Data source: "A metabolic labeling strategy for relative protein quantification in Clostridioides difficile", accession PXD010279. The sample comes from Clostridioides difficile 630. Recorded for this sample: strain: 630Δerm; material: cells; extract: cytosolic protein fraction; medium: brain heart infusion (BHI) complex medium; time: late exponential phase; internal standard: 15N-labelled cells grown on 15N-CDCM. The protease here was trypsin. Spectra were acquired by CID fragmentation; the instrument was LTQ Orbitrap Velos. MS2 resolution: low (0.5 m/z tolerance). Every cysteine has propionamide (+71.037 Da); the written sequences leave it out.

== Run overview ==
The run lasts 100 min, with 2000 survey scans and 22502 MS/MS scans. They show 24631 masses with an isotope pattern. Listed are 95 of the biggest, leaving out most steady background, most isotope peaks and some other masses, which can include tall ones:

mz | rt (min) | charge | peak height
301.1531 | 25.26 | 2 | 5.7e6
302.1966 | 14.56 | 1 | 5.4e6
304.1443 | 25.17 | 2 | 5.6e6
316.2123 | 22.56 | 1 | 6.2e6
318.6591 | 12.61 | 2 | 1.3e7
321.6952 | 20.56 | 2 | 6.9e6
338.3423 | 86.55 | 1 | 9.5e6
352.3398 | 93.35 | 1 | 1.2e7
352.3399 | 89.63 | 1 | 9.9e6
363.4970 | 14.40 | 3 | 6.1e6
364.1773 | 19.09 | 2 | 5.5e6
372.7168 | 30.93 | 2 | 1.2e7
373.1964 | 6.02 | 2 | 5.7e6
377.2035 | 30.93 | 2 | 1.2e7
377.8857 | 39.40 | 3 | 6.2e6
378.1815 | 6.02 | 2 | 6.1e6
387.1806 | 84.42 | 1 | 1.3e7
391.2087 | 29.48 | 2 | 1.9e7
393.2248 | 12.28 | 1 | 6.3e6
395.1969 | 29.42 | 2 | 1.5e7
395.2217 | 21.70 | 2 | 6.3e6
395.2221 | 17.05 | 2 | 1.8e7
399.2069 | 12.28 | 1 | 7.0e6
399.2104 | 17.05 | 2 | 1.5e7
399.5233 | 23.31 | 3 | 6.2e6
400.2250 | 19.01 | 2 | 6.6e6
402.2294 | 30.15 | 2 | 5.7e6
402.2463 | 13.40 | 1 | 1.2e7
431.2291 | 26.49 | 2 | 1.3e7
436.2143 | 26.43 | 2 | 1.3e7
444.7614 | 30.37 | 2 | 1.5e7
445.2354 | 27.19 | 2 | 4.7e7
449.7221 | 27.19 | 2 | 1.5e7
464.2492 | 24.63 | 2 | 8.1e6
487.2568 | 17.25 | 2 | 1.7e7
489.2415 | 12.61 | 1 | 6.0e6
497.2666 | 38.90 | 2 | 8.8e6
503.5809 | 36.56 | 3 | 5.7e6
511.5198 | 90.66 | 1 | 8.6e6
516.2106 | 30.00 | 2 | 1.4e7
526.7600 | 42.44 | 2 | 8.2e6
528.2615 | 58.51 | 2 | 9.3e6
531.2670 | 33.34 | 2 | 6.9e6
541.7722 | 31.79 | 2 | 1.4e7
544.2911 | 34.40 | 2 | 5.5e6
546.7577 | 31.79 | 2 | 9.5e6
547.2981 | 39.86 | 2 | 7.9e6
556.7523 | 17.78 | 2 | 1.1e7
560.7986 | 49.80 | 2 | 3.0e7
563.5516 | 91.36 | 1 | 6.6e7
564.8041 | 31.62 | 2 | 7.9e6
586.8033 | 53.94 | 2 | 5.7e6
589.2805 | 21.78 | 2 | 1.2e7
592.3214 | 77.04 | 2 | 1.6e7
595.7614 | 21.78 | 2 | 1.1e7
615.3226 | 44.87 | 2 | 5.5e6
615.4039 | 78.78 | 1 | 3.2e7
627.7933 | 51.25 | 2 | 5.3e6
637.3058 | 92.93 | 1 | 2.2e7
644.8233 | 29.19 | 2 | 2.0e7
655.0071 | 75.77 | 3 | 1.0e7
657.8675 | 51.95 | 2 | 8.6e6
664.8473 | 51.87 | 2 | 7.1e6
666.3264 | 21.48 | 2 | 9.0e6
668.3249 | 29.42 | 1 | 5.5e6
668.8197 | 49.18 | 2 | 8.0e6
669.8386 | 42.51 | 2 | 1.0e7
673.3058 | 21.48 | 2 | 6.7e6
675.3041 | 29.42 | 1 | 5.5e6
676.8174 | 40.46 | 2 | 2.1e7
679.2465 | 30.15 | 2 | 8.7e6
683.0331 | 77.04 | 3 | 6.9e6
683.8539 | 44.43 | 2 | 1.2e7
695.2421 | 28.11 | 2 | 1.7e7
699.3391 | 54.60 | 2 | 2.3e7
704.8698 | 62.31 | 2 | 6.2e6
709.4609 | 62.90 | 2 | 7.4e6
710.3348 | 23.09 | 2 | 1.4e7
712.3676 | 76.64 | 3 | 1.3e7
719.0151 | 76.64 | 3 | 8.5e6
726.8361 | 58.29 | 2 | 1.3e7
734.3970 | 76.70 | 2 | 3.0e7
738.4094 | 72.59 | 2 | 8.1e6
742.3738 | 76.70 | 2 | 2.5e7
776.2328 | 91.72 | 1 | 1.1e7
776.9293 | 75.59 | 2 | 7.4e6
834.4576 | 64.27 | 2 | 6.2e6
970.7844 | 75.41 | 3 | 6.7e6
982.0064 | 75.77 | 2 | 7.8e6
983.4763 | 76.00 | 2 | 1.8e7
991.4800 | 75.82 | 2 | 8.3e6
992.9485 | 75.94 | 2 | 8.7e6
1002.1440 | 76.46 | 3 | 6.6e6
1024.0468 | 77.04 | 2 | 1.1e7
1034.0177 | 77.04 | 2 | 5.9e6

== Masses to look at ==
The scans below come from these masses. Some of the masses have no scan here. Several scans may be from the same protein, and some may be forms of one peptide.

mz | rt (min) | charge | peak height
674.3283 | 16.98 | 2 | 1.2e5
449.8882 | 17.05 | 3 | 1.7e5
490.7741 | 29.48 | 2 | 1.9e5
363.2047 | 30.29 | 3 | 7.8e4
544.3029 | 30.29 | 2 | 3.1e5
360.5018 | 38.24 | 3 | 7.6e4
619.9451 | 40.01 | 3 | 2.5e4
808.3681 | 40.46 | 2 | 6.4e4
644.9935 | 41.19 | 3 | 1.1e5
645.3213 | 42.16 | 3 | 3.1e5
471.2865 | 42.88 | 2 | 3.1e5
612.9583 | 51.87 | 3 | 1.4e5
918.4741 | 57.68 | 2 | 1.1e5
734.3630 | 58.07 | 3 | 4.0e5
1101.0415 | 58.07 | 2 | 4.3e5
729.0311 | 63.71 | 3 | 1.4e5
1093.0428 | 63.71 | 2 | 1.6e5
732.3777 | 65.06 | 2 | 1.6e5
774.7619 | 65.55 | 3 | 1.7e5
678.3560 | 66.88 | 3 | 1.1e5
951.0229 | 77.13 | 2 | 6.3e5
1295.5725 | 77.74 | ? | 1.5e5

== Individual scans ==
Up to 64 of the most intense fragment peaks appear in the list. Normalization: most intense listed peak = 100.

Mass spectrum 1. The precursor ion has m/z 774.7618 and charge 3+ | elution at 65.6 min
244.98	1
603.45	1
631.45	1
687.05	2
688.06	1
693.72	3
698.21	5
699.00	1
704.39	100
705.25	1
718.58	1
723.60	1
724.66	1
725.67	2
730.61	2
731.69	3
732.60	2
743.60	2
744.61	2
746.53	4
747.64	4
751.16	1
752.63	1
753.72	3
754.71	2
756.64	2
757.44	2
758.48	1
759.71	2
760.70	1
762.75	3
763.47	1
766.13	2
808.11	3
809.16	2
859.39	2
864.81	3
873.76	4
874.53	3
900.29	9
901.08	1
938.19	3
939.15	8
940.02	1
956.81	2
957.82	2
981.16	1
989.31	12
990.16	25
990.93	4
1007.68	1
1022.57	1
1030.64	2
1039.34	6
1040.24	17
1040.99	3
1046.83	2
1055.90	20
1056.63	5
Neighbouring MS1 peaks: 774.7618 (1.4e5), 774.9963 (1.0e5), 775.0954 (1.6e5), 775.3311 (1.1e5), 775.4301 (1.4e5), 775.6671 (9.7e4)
Peaks accounted for: 704.39 y(20)+++, 746.53 b(15)++, 808.11 y(15)++, 900.29 y(17)++ or b(18)-H2O++, 956.81 y(18)++, 1055.90 y(20)++
Suggested sequence: IVPTIAIPHPLGNPALDPTEEK (high, 90%)
Source protein: Glycine reductase complex component B gamma subunit (Selenocysteine) (grdB, Q185M3)

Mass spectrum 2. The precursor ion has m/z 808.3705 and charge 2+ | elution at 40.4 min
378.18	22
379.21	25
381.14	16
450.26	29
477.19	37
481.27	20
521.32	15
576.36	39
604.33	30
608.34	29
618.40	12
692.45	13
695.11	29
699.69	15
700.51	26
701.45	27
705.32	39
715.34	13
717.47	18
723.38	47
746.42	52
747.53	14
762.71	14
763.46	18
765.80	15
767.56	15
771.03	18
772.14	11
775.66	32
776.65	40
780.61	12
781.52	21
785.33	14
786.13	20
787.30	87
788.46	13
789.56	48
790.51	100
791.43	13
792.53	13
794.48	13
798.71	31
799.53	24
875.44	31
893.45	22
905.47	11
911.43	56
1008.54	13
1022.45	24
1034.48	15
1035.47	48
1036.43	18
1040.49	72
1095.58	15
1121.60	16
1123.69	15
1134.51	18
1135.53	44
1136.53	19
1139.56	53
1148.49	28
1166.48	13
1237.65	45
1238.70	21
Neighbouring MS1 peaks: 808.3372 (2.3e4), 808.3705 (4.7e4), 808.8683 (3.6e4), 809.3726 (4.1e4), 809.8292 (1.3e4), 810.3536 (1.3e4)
Peaks accounted for: 378.18 b(3), 379.21 y(3), 450.26 y(4), 477.19 b(4), 521.32 y(5), 576.36 b(5), 608.34 y(6), 701.45 y(13)++, 705.32 b(6), 723.38 y(7), 875.44 b(8)-H2O, 893.45 b(8), 911.43 y(9), 1008.54 b(9), 1022.45 y(10)-H2O, 1040.49 y(10), 1095.58 b(10), 1139.56 y(11), 1148.49 b(11)-H2O, 1166.48 b(11), 1237.65 b(12)
Suggested sequence: DVYVVETSDSAAGM(+15.99)R (very high, 99%)
Source protein: Glycine reductase complex component B gamma subunit (Selenocysteine) (grdB, Q185M3)

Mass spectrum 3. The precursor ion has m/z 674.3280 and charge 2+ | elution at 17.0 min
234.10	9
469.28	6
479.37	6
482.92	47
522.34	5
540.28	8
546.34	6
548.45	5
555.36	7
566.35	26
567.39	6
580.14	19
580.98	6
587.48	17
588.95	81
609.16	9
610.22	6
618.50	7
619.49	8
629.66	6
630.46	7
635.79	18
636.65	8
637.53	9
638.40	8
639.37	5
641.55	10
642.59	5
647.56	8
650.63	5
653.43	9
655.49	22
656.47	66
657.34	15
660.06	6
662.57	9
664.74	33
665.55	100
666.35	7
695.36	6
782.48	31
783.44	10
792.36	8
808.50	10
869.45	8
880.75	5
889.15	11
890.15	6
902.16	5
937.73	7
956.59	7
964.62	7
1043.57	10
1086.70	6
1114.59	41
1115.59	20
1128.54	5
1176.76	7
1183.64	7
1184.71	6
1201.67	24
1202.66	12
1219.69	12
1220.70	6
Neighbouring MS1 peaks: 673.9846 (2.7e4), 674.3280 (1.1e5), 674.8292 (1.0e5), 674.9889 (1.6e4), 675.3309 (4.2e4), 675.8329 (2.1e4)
Peaks accounted for: 234.10 y(2), 479.37 y(5), 482.92 y(9)++, 522.34 b(5)-H2O, 548.45 y(6)-H2O, 566.35 y(6), 567.39 y(6) 13C, 588.95 y(11)++, 653.43 b(6), 665.55 parent-H2O++, 695.36 y(7), 782.48 b(7), 783.44 b(7) 13C, 808.50 y(8), 869.45 b(8), 956.59 b(9), 964.62 y(9), 1043.57 b(10), 1114.59 b(11), 1115.59 b(11) 13C, 1176.76 y(11), 1183.64 b(12)-H2O, 1201.67 b(12), 1202.66 b(12) 13C
Suggested sequence: GNPDRIESSSASK (very high, 99%)
Source protein: Glycine reductase complex component B gamma subunit (Selenocysteine) (grdB, Q185M3)

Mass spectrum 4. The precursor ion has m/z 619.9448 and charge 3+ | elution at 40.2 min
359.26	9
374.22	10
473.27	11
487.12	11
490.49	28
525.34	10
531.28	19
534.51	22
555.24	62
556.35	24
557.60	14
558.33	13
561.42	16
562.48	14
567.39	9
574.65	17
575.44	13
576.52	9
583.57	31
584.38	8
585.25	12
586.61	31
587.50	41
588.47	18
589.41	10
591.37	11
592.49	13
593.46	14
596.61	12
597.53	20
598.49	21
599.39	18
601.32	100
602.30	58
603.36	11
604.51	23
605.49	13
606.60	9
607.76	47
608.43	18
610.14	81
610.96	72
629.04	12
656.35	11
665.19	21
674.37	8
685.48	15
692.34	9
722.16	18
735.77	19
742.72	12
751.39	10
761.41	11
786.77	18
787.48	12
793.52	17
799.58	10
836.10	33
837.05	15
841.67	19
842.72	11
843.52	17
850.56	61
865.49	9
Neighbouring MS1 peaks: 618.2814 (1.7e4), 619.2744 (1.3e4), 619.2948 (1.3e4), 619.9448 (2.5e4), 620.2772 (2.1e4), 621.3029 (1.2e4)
Peaks accounted for: 374.22 y(3), 473.27 y(4), 555.24 y(10)++, 583.57 y(11)++, 692.34 b(6), 799.58 b(15)++
Suggested sequence: EGNDLYGEM(+15.99)SESGVINK (very high, 98%)
Source protein: ATP synthase subunit beta (atpD, Q180W5)

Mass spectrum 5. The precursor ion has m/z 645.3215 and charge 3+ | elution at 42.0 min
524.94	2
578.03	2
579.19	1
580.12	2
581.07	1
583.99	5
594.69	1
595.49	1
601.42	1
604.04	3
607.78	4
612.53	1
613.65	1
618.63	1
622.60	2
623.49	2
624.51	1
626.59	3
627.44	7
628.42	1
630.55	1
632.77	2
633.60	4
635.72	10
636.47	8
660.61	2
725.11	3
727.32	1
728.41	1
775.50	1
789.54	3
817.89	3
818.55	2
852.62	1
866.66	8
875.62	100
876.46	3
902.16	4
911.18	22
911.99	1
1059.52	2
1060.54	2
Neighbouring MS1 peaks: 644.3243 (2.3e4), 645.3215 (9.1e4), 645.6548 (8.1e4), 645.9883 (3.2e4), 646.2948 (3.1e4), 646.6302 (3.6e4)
Peaks accounted for: 524.94 y(9)++, 604.04 y(11)++, 607.78 y(17)+++, 660.61 y(12)++, 725.11 y(13)++, 789.54 y(14)++, 817.89 y(15)++, 866.66 y(16)-H2O++, 875.62 y(16)++, 911.18 y(17)++
Suggested sequence: LAN(+0.98)GEEIGTPKDEGYIAR (high, 90%)
Source protein: Glycine reductase complex component B gamma subunit (Selenocysteine) (grdB, Q185M3)

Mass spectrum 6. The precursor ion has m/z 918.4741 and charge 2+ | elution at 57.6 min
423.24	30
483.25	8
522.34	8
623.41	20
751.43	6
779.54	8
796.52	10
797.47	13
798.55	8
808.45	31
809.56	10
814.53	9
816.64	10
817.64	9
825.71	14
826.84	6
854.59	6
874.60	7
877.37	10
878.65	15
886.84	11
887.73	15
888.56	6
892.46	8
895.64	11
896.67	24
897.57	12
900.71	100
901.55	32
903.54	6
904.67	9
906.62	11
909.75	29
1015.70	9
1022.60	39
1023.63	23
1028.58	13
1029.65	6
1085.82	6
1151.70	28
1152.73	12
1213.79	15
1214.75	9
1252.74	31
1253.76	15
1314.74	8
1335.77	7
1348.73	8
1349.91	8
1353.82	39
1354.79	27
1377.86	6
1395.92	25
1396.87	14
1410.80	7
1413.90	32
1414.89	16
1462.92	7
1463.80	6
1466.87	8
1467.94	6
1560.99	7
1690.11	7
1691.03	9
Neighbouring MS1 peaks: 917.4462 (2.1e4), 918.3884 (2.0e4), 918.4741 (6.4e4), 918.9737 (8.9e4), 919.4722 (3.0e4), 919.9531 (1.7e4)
Peaks accounted for: 423.24 y(3), 483.25 b(5), 522.34 y(4), 623.41 y(5), 751.43 y(6), 796.52 b(8)-H2O, 797.47 b(8)-NH3, 798.55 b(8)-NH3 13C, 808.45 y(7), 809.56 y(7) 13C, 814.53 b(8), 895.64 b(9)-H2O, 896.67 b(9)-NH3, 897.57 b(9)-NH3 13C, 906.62 y(8)-NH3, 909.75 parent-H2O++, 1022.60 y(9), 1023.63 y(9) 13C, 1028.58 b(10), 1029.65 b(10) 13C, 1085.82 b(11), 1151.70 y(10), 1152.73 y(10) 13C, 1213.79 b(12), 1214.75 b(12) 13C, 1252.74 y(11), 1253.76 y(11) 13C, 1314.74 b(13), 1335.77 y(12)-H2O, 1353.82 y(12), 1354.79 y(12) 13C, 1395.92 b(14)-H2O, 1413.90 b(14), 1414.89 b(14) 13C, 1466.87 y(13), 1467.94 y(13) 13C, 1560.99 b(15), 1690.11 b(16)
Suggested sequence: ALNALTTEVDGQTVFEK (very high, 99%)
Source protein: Glycine reductase complex component B gamma subunit (Selenocysteine) (grdB, Q185M3)

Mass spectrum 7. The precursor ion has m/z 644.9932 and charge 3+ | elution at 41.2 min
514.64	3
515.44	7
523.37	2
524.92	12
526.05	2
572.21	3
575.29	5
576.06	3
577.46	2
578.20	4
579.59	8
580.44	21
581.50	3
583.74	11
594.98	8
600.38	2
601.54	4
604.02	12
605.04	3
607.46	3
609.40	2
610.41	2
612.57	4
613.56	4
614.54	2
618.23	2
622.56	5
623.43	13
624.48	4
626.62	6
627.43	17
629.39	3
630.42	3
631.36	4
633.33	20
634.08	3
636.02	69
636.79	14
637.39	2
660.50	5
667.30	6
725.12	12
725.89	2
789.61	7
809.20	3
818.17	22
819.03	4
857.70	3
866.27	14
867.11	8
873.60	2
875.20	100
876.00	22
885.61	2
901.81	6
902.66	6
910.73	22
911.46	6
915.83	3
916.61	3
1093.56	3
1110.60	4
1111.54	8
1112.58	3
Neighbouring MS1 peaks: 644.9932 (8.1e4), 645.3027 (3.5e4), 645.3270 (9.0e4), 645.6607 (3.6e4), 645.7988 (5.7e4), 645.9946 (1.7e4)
Relative to scan 5, the neutral mass is about 0.98 Da lighter. Shared peaks include scan 5's y(9)++, y(11)++, y(13)++, y(15)++, y(16)++ and y(17)++.
Peaks accounted for: 524.92 y(9)++, 583.74 y(16)+++, 604.02 y(11)++, 725.12 y(13)++, 818.17 y(15)++, 875.20 y(16)++, 910.73 y(17)++, 1110.60 b(11)
Suggested sequence: LANGEEIGTPKDEGYIAR (very high, 99%)
Source protein: Glycine reductase complex component B gamma subunit (Selenocysteine) (grdB, Q185M3)

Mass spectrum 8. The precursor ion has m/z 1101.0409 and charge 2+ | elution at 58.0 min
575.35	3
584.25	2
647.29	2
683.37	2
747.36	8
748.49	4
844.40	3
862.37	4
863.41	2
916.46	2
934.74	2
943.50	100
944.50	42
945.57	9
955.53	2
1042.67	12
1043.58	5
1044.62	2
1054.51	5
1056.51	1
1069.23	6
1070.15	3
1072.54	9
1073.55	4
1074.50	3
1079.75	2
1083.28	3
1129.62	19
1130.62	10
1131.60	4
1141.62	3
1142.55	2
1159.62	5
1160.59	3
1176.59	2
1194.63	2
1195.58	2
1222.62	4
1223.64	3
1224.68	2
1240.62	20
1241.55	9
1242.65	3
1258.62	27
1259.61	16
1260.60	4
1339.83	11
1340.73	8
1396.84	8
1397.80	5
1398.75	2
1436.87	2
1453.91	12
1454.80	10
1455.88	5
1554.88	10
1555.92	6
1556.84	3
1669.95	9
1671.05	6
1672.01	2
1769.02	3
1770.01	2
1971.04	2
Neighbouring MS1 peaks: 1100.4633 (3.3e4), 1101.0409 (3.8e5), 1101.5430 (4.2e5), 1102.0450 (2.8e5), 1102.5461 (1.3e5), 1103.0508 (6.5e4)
Peaks accounted for: 575.35 y(5), 647.29 b(6), 747.36 y(7), 844.40 b(9)-H2O, 862.37 b(9), 863.41 b(9) 13C, 943.50 y(9), 944.50 y(9) 13C, 1042.67 y(10), 1043.58 y(10) 13C, 1054.51 b(11)-H2O, 1072.54 b(11), 1073.55 b(11) 13C, 1129.62 y(11), 1130.62 y(11) 13C, 1141.62 b(12)-H2O, 1159.62 b(12), 1160.59 b(12) 13C, 1240.62 b(13)-H2O, 1241.55 b(13)-H2O 13C, 1258.62 b(13), 1259.61 b(13) 13C, 1339.83 y(13), 1340.73 y(13) 13C, 1396.84 y(14), 1397.80 y(14) 13C, 1453.91 y(15), 1454.80 b(15), 1455.88 b(15) 13C, 1554.88 y(16), 1555.92 y(16) 13C, 1669.95 y(17), 1671.05 y(17) 13C, 1769.02 y(18), 1770.01 y(18) 13C
Suggested sequence: GM(+15.99)EVVDTGGPISVPVGDETLGR (very high, 99%)
Source protein: ATP synthase subunit beta (atpD, Q180W5)

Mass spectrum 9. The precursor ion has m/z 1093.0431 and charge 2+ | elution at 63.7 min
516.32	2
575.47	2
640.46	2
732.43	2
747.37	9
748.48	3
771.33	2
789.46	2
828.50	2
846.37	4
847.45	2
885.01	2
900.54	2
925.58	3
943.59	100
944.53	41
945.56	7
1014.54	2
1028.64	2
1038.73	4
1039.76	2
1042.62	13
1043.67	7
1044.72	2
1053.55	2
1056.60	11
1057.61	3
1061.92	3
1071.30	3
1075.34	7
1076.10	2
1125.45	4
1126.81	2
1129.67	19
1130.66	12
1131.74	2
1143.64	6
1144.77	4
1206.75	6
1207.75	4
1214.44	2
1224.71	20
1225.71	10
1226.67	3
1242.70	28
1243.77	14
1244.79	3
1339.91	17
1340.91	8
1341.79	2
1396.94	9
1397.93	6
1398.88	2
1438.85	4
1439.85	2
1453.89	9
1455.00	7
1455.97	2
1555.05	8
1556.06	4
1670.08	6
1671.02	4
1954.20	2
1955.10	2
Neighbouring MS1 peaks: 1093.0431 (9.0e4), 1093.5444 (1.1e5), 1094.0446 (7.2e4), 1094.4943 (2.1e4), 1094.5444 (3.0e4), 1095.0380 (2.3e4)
Compared with scan 8, this peptide measures about 16.00 Da lighter. Recurring here: that scan's y(7), y(10), y(11), y(13), y(14), y(15), y(16) and y(17). Shifted by that mass: that scan's b(11) to 1056.60, b(12) to 1143.64, b(15) to 1438.85.
Peaks accounted for: 516.32 b(5), 575.47 y(5), 732.43 b(7), 747.37 y(7), 748.48 y(7) 13C, 771.33 b(8)-H2O, 789.46 b(8), 885.01 y(18)++, 943.59 y(9) or b(10), 1038.73 b(11)-H2O, 1039.76 b(11)-H2O 13C, 1042.62 y(10), 1043.67 y(10) 13C, 1056.60 b(11), 1057.61 b(11) 13C, 1125.45 b(12)-H2O, 1129.67 y(11), 1130.66 y(11) 13C, 1143.64 b(12), 1144.77 b(12) 13C, 1224.71 b(13)-H2O or y(12)-H2O, 1242.70 y(12) or b(13), 1339.91 y(13), 1340.91 y(13) 13C, 1396.94 y(14), 1397.93 y(14) 13C, 1438.85 b(15), 1439.85 b(15) 13C, 1453.89 y(15), 1455.00 y(15) 13C, 1555.05 y(16), 1556.06 y(16) 13C, 1670.08 y(17), 1671.02 y(17) 13C, 1954.20 b(20), 1955.10 b(20) 13C
Suggested sequence: GMEVVDTGGPISVPVGDETLGR (very high, 99%)
Source protein: ATP synthase subunit beta (atpD, Q180W5)

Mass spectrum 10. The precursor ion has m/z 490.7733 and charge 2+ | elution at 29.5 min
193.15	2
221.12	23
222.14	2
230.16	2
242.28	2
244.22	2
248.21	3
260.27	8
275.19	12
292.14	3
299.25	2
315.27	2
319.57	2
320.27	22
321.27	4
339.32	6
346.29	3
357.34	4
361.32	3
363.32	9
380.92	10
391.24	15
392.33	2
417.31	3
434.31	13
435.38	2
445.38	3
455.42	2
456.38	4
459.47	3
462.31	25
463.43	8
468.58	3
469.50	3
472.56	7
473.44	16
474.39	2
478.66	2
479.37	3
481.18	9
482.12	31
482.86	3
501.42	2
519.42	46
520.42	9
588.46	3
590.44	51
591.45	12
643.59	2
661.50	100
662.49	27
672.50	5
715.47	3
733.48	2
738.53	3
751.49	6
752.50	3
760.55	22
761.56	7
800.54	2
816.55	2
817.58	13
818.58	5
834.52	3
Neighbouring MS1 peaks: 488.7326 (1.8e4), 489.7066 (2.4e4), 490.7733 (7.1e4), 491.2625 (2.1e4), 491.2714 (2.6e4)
Peaks accounted for: 193.15 a(2), 221.12 b(2), 248.21 y(2), 260.27 y(5)++, 320.27 b(3), 361.32 y(3), 363.32 a(4), 380.92 y(8)++, 391.24 b(4), 392.33 b(4) 13C, 434.31 a(5), 445.38 y(4)-NH3, 462.31 b(5) or y(4), 482.12 parent-H2O++, 519.42 y(5), 520.42 y(5) 13C, 590.44 y(6), 591.45 y(6) 13C, 661.50 y(7), 662.49 y(7) 13C, 715.47 b(8)-H2O, 733.48 b(8), 760.55 y(8), 761.56 y(8) 13C, 800.54 y(9)-NH3, 816.55 b(9)-H2O, 817.58 y(9), 818.58 y(9) 13C, 834.52 b(9)
Suggested sequence: YGVAAGTITK (very high, 99%)
Source protein: Glycine reductase complex component B gamma subunit (Selenocysteine) (grdB, Q185M3)

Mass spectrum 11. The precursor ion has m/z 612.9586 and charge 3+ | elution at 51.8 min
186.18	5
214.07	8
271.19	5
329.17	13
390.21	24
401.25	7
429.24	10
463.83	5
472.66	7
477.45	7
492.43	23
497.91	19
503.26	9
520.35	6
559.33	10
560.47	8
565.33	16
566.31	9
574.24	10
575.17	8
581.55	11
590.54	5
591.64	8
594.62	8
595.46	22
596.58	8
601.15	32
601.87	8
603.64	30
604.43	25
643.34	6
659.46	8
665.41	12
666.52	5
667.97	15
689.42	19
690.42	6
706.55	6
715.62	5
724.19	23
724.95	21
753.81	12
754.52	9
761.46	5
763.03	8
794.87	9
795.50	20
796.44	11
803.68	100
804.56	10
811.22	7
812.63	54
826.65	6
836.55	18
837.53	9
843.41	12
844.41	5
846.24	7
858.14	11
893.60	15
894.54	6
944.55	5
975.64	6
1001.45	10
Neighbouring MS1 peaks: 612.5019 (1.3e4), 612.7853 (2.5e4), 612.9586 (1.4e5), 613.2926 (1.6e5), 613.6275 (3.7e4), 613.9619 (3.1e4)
Peaks accounted for: nothing assigned
Suggested sequence: no confident match

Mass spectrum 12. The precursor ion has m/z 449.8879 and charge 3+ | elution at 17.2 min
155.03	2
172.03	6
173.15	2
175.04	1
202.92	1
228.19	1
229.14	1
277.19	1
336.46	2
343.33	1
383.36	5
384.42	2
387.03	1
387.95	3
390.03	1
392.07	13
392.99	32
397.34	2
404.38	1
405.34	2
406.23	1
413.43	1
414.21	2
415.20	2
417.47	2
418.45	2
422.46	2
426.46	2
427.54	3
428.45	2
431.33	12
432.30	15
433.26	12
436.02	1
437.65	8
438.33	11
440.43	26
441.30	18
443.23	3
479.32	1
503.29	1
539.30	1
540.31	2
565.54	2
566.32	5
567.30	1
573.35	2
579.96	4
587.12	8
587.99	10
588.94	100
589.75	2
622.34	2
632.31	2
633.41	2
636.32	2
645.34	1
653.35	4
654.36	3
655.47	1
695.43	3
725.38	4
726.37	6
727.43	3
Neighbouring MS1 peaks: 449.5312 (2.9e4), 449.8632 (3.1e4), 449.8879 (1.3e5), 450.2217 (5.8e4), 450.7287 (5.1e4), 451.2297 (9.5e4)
Same neutral mass as scan 3, at another charge and at about the same time. The peaks in common include scan 3's b(6), y(6), y(7) and y(11)++.
Peaks accounted for: 172.03 b(2), 392.07 y(4) or b(7)++, 392.99 y(11)+++, 431.33 y(12)+++, 566.32 y(6), 567.30 y(6) 13C, 588.94 y(11)++, 653.35 b(6), 695.43 y(7)
Suggested sequence: GNPDRIESSSASK (very high, 99%)
Source protein: Glycine reductase complex component B gamma subunit (Selenocysteine) (grdB, Q185M3)

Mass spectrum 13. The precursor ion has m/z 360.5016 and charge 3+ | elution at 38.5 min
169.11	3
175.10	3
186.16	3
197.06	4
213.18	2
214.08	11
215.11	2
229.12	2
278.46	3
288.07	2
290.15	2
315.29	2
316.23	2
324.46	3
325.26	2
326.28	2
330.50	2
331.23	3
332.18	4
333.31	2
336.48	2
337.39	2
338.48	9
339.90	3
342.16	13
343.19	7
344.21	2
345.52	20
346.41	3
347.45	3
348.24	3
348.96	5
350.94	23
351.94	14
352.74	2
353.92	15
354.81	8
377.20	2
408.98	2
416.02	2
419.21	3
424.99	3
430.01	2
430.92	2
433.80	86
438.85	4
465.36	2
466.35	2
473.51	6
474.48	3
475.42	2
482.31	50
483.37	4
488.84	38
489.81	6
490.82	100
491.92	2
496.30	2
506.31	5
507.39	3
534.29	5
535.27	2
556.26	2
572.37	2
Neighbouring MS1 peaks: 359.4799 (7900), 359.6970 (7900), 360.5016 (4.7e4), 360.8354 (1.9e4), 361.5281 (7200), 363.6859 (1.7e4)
Peaks accounted for: 175.10 y(1), 214.08 b(2), 419.21 y(3), 433.80 y(6)++, 490.82 y(7)++, 556.26 y(4)
Suggested sequence: VNYFHEDR (very high, 99%)
Source protein: Glycine reductase complex component B gamma subunit (Selenocysteine) (grdB, Q185M3)

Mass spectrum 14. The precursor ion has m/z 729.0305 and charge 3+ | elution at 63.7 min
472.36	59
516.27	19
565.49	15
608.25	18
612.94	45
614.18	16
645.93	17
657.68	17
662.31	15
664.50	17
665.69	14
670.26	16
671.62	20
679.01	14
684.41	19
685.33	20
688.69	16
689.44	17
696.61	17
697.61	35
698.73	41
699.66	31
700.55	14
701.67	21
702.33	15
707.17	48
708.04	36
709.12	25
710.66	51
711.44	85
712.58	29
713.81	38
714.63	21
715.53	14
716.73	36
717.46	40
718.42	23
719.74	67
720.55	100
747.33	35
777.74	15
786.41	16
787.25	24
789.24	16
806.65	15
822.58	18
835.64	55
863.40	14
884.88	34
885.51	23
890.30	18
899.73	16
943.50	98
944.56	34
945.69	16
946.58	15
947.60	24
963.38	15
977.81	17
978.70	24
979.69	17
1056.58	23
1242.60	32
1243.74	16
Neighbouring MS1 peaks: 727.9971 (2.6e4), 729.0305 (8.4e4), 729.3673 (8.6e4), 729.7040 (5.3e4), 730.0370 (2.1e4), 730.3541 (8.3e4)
Same neutral mass as scan 9, in a different charge state and at about the same time. Shared peaks include scan 9's b(5), b(11), y(7) and y(18)++.
Peaks accounted for: 472.36 y(9)++ or b(10)++, 516.27 b(5), 565.49 y(11)++, 612.94 b(13)-H2O++ or y(12)-H2O++, 670.26 b(14)++ or y(13)++, 698.73 y(14)++, 719.74 b(15)++, 747.33 y(7), 835.64 y(17)++, 884.88 y(18)++, 943.50 y(9), 944.56 y(9) 13C, 977.81 b(20)++, 1056.58 b(11), 1242.60 b(13) or y(12)
Suggested sequence: GMEVVDTGGPISVPVGDETLGR (high, 90%)
Source protein: ATP synthase subunit beta (atpD, Q180W5)

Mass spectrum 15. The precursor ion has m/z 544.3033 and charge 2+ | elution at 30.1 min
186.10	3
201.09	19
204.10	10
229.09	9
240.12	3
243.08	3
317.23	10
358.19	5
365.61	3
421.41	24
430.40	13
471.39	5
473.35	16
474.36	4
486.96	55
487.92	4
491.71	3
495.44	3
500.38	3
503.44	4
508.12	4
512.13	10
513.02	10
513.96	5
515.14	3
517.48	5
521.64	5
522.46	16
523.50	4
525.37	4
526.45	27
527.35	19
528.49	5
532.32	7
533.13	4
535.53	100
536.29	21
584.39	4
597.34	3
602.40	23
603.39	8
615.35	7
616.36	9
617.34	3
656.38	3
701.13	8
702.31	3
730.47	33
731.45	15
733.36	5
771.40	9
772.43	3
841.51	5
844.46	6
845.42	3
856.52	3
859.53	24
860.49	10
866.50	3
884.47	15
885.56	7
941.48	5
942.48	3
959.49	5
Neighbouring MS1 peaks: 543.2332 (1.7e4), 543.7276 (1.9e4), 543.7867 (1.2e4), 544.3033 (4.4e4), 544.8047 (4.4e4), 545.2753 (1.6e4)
Peaks accounted for: 186.10 y(2)-H2O, 201.09 a(2), 204.10 y(2), 229.09 b(2), 317.23 y(3), 358.19 b(3), 421.41 y(8)-H2O++, 430.40 y(8)++, 473.35 y(5), 474.36 y(5) 13C, 486.96 y(9)++, 535.53 parent-H2O++, 584.39 y(6)-H2O, 597.34 b(5)-H2O, 602.40 y(6), 603.39 y(6) 13C, 615.35 b(5), 730.47 y(7), 731.45 y(7) 13C, 771.40 b(7), 772.43 b(7) 13C, 841.51 y(8)-H2O, 856.52 a(8), 859.53 y(8), 860.49 y(8) 13C, 866.50 b(8)-H2O, 884.47 b(8), 885.56 b(8) 13C, 941.48 b(9), 942.48 b(9) 13C
Suggested sequence: DLEKEGVIGK (very high, 99%)
Source protein: Glycine reductase complex component B gamma subunit (Selenocysteine) (grdB, Q185M3)

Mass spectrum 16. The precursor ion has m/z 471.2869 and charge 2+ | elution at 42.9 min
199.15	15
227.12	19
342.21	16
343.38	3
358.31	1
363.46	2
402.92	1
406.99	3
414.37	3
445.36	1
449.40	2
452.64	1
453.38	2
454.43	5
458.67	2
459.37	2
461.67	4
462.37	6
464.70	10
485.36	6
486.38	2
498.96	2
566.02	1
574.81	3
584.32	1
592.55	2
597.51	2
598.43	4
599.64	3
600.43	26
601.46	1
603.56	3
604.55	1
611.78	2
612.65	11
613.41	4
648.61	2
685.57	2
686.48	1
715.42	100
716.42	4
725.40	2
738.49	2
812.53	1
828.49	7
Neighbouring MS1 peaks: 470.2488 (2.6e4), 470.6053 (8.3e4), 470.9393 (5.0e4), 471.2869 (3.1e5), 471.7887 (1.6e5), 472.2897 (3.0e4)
Peaks accounted for: 199.15 a(2), 227.12 b(2), 342.21 b(3), 462.37 parent-H2O++, 485.36 y(5)-H2O, 600.43 y(6), 601.46 y(6) 13C, 715.42 y(7), 716.42 y(7) 13C, 738.49 b(7), 828.49 y(8)
Suggested sequence: ILDPSIVGK (very high, 99%)
Source protein: ATP synthase subunit beta (atpD, Q180W5)

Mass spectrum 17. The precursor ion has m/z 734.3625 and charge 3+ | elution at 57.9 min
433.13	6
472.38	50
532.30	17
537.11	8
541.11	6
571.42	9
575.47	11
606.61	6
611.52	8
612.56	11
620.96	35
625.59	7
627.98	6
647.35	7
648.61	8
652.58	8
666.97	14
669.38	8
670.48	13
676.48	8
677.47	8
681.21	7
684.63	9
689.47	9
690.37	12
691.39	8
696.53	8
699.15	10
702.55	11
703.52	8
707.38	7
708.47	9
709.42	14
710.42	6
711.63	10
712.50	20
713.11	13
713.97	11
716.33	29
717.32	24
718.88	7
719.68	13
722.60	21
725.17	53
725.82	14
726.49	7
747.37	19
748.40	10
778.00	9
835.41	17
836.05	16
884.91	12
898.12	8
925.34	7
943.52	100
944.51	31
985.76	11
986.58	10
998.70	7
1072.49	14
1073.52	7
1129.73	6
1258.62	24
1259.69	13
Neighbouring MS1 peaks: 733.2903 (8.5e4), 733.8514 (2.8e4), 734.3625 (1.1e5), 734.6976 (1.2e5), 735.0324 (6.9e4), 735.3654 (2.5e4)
Same neutral mass as scan 8, at another charge and at about the same time. Recurring here: that scan's b(6), b(11), b(13), y(5), y(7), y(9) and y(11).
Peaks accounted for: 433.13 b(4), 472.38 y(9)++, 532.30 b(5), 537.11 b(11)++, 571.42 b(12)-H2O++, 575.47 y(5), 620.96 b(13)-H2O++, 647.35 b(6), 669.38 b(14)-H2O++, 670.48 y(13)++, 690.37 y(6), 699.15 y(14)++, 747.37 y(7), 778.00 y(16)++, 835.41 y(17)++, 884.91 y(18)++, 943.52 y(9), 944.51 y(9) 13C, 985.76 b(20)++, 1072.49 b(11), 1073.52 b(11) 13C, 1129.73 y(11), 1258.62 b(13), 1259.69 b(13) 13C
Suggested sequence: GM(+15.99)EVVDTGGPISVPVGDETLGR (very high, 99%)
Source protein: ATP synthase subunit beta (atpD, Q180W5)

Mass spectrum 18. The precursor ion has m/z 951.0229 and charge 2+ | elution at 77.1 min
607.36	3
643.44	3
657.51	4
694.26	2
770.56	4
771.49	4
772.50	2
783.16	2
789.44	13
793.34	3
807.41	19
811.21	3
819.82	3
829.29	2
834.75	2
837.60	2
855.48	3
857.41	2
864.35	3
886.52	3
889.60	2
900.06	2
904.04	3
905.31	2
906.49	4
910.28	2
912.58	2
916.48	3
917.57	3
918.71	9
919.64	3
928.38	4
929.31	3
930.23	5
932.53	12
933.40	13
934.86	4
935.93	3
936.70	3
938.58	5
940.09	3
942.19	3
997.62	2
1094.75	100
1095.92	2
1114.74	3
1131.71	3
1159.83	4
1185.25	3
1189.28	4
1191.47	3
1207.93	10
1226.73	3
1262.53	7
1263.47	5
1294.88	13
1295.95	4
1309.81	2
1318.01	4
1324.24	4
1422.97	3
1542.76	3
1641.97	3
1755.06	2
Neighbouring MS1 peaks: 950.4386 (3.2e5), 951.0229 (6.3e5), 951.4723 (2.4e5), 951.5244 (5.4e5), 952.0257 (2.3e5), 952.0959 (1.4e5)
Peaks accounted for: 607.36 b(5), 657.51 y(6), 694.26 b(6), 770.56 y(7), 789.44 b(7)-H2O, 807.41 b(7), 886.52 b(8)-H2O, 942.19 parent-H2O++, 997.62 y(9), 1094.75 y(10), 1095.92 y(10) 13C, 1131.71 b(10), 1207.93 y(11), 1226.73 b(11)-H2O, 1294.88 y(12), 1295.95 y(12) 13C, 1422.97 y(13), 1542.76 b(14), 1641.97 b(15), 1755.06 b(16)
Suggested sequence: FDSEQSLPNLLNALVIK (very high, 99%)
Source protein: ATP synthase subunit beta (atpD, Q180W5)

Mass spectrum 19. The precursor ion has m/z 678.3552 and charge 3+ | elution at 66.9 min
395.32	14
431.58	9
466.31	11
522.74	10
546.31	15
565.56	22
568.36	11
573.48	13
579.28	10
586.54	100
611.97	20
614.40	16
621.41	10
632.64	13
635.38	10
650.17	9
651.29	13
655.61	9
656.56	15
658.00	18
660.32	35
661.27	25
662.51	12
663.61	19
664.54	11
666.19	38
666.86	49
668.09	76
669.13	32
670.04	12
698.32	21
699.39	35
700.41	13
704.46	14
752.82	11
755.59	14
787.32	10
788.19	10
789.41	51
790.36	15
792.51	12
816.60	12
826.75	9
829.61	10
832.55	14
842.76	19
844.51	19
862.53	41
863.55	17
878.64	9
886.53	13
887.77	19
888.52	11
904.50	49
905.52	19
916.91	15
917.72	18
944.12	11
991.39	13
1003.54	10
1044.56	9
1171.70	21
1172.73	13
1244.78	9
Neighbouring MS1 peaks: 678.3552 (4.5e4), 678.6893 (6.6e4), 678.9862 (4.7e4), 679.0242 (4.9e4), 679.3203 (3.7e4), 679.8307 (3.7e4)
Peaks accounted for: 565.56 b(11)++, 568.36 b(6)-H2O, 579.28 y(5), 586.54 y(11)++, 668.09 y(12)++, 699.39 b(7), 700.41 b(7) 13C, 752.82 y(14)++, 789.41 y(7), 790.36 y(7) 13C, 792.51 b(15)++, 862.53 b(8), 863.55 b(8) 13C, 886.53 b(17)++ or y(8)-H2O, 904.50 y(8), 905.52 y(8) 13C, 1003.54 y(9), 1171.70 y(11), 1172.73 y(11) 13C, 1244.78 b(12)
Suggested sequence: QISSLGIYPAVDPLESTSR (high, 90%)
Source protein: ATP synthase subunit beta (atpD, Q180W5)

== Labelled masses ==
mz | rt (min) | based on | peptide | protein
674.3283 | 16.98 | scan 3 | GNPDRIESSSASK | grdB
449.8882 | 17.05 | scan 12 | GNPDRIESSSASK | grdB
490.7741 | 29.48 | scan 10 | YGVAAGTITK | grdB
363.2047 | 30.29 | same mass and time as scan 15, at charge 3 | DLEKEGVIGK | grdB
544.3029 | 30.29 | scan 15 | DLEKEGVIGK | grdB
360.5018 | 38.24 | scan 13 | VNYFHEDR | grdB
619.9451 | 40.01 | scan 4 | EGNDLYGEM(+15.99)SESGVINK | atpD
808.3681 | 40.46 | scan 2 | DVYVVETSDSAAGM(+15.99)R | grdB
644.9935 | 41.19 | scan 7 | LANGEEIGTPKDEGYIAR | grdB
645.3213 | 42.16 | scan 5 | LAN(+0.98)GEEIGTPKDEGYIAR | grdB
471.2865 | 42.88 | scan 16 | ILDPSIVGK | atpD
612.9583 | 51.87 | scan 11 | unlabelled | -
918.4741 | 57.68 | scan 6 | ALNALTTEVDGQTVFEK | grdB
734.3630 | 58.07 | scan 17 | GM(+15.99)EVVDTGGPISVPVGDETLGR | atpD
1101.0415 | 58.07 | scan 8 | GM(+15.99)EVVDTGGPISVPVGDETLGR | atpD
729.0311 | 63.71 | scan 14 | GMEVVDTGGPISVPVGDETLGR | atpD
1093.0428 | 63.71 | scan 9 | GMEVVDTGGPISVPVGDETLGR | atpD
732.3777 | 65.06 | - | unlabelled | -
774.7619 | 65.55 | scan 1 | IVPTIAIPHPLGNPALDPTEEK | grdB
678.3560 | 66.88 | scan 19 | QISSLGIYPAVDPLESTSR | atpD
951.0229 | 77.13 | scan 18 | FDSEQSLPNLLNALVIK | atpD
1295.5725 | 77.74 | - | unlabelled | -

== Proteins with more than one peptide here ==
- Scans 1, 2, 3, 5, 6, 7, 10, 12, 13 and 15: 8 peptides of Glycine reductase complex component B gamma subunit (Selenocysteine) (grdB, Q185M3). These scans cover residues 95-104, 131-145, 158-175, 179-186, 242-254, 298-307, 389-410 and 420-436 of its 436 residues.
- Scans 4, 8, 9, 14, 16, 17, 18 and 19: 5 peptides of ATP synthase subunit beta (atpD, Q180W5). These scans cover residues 19-35, 68-89, 188-204 and 328-355 of its 464 residues.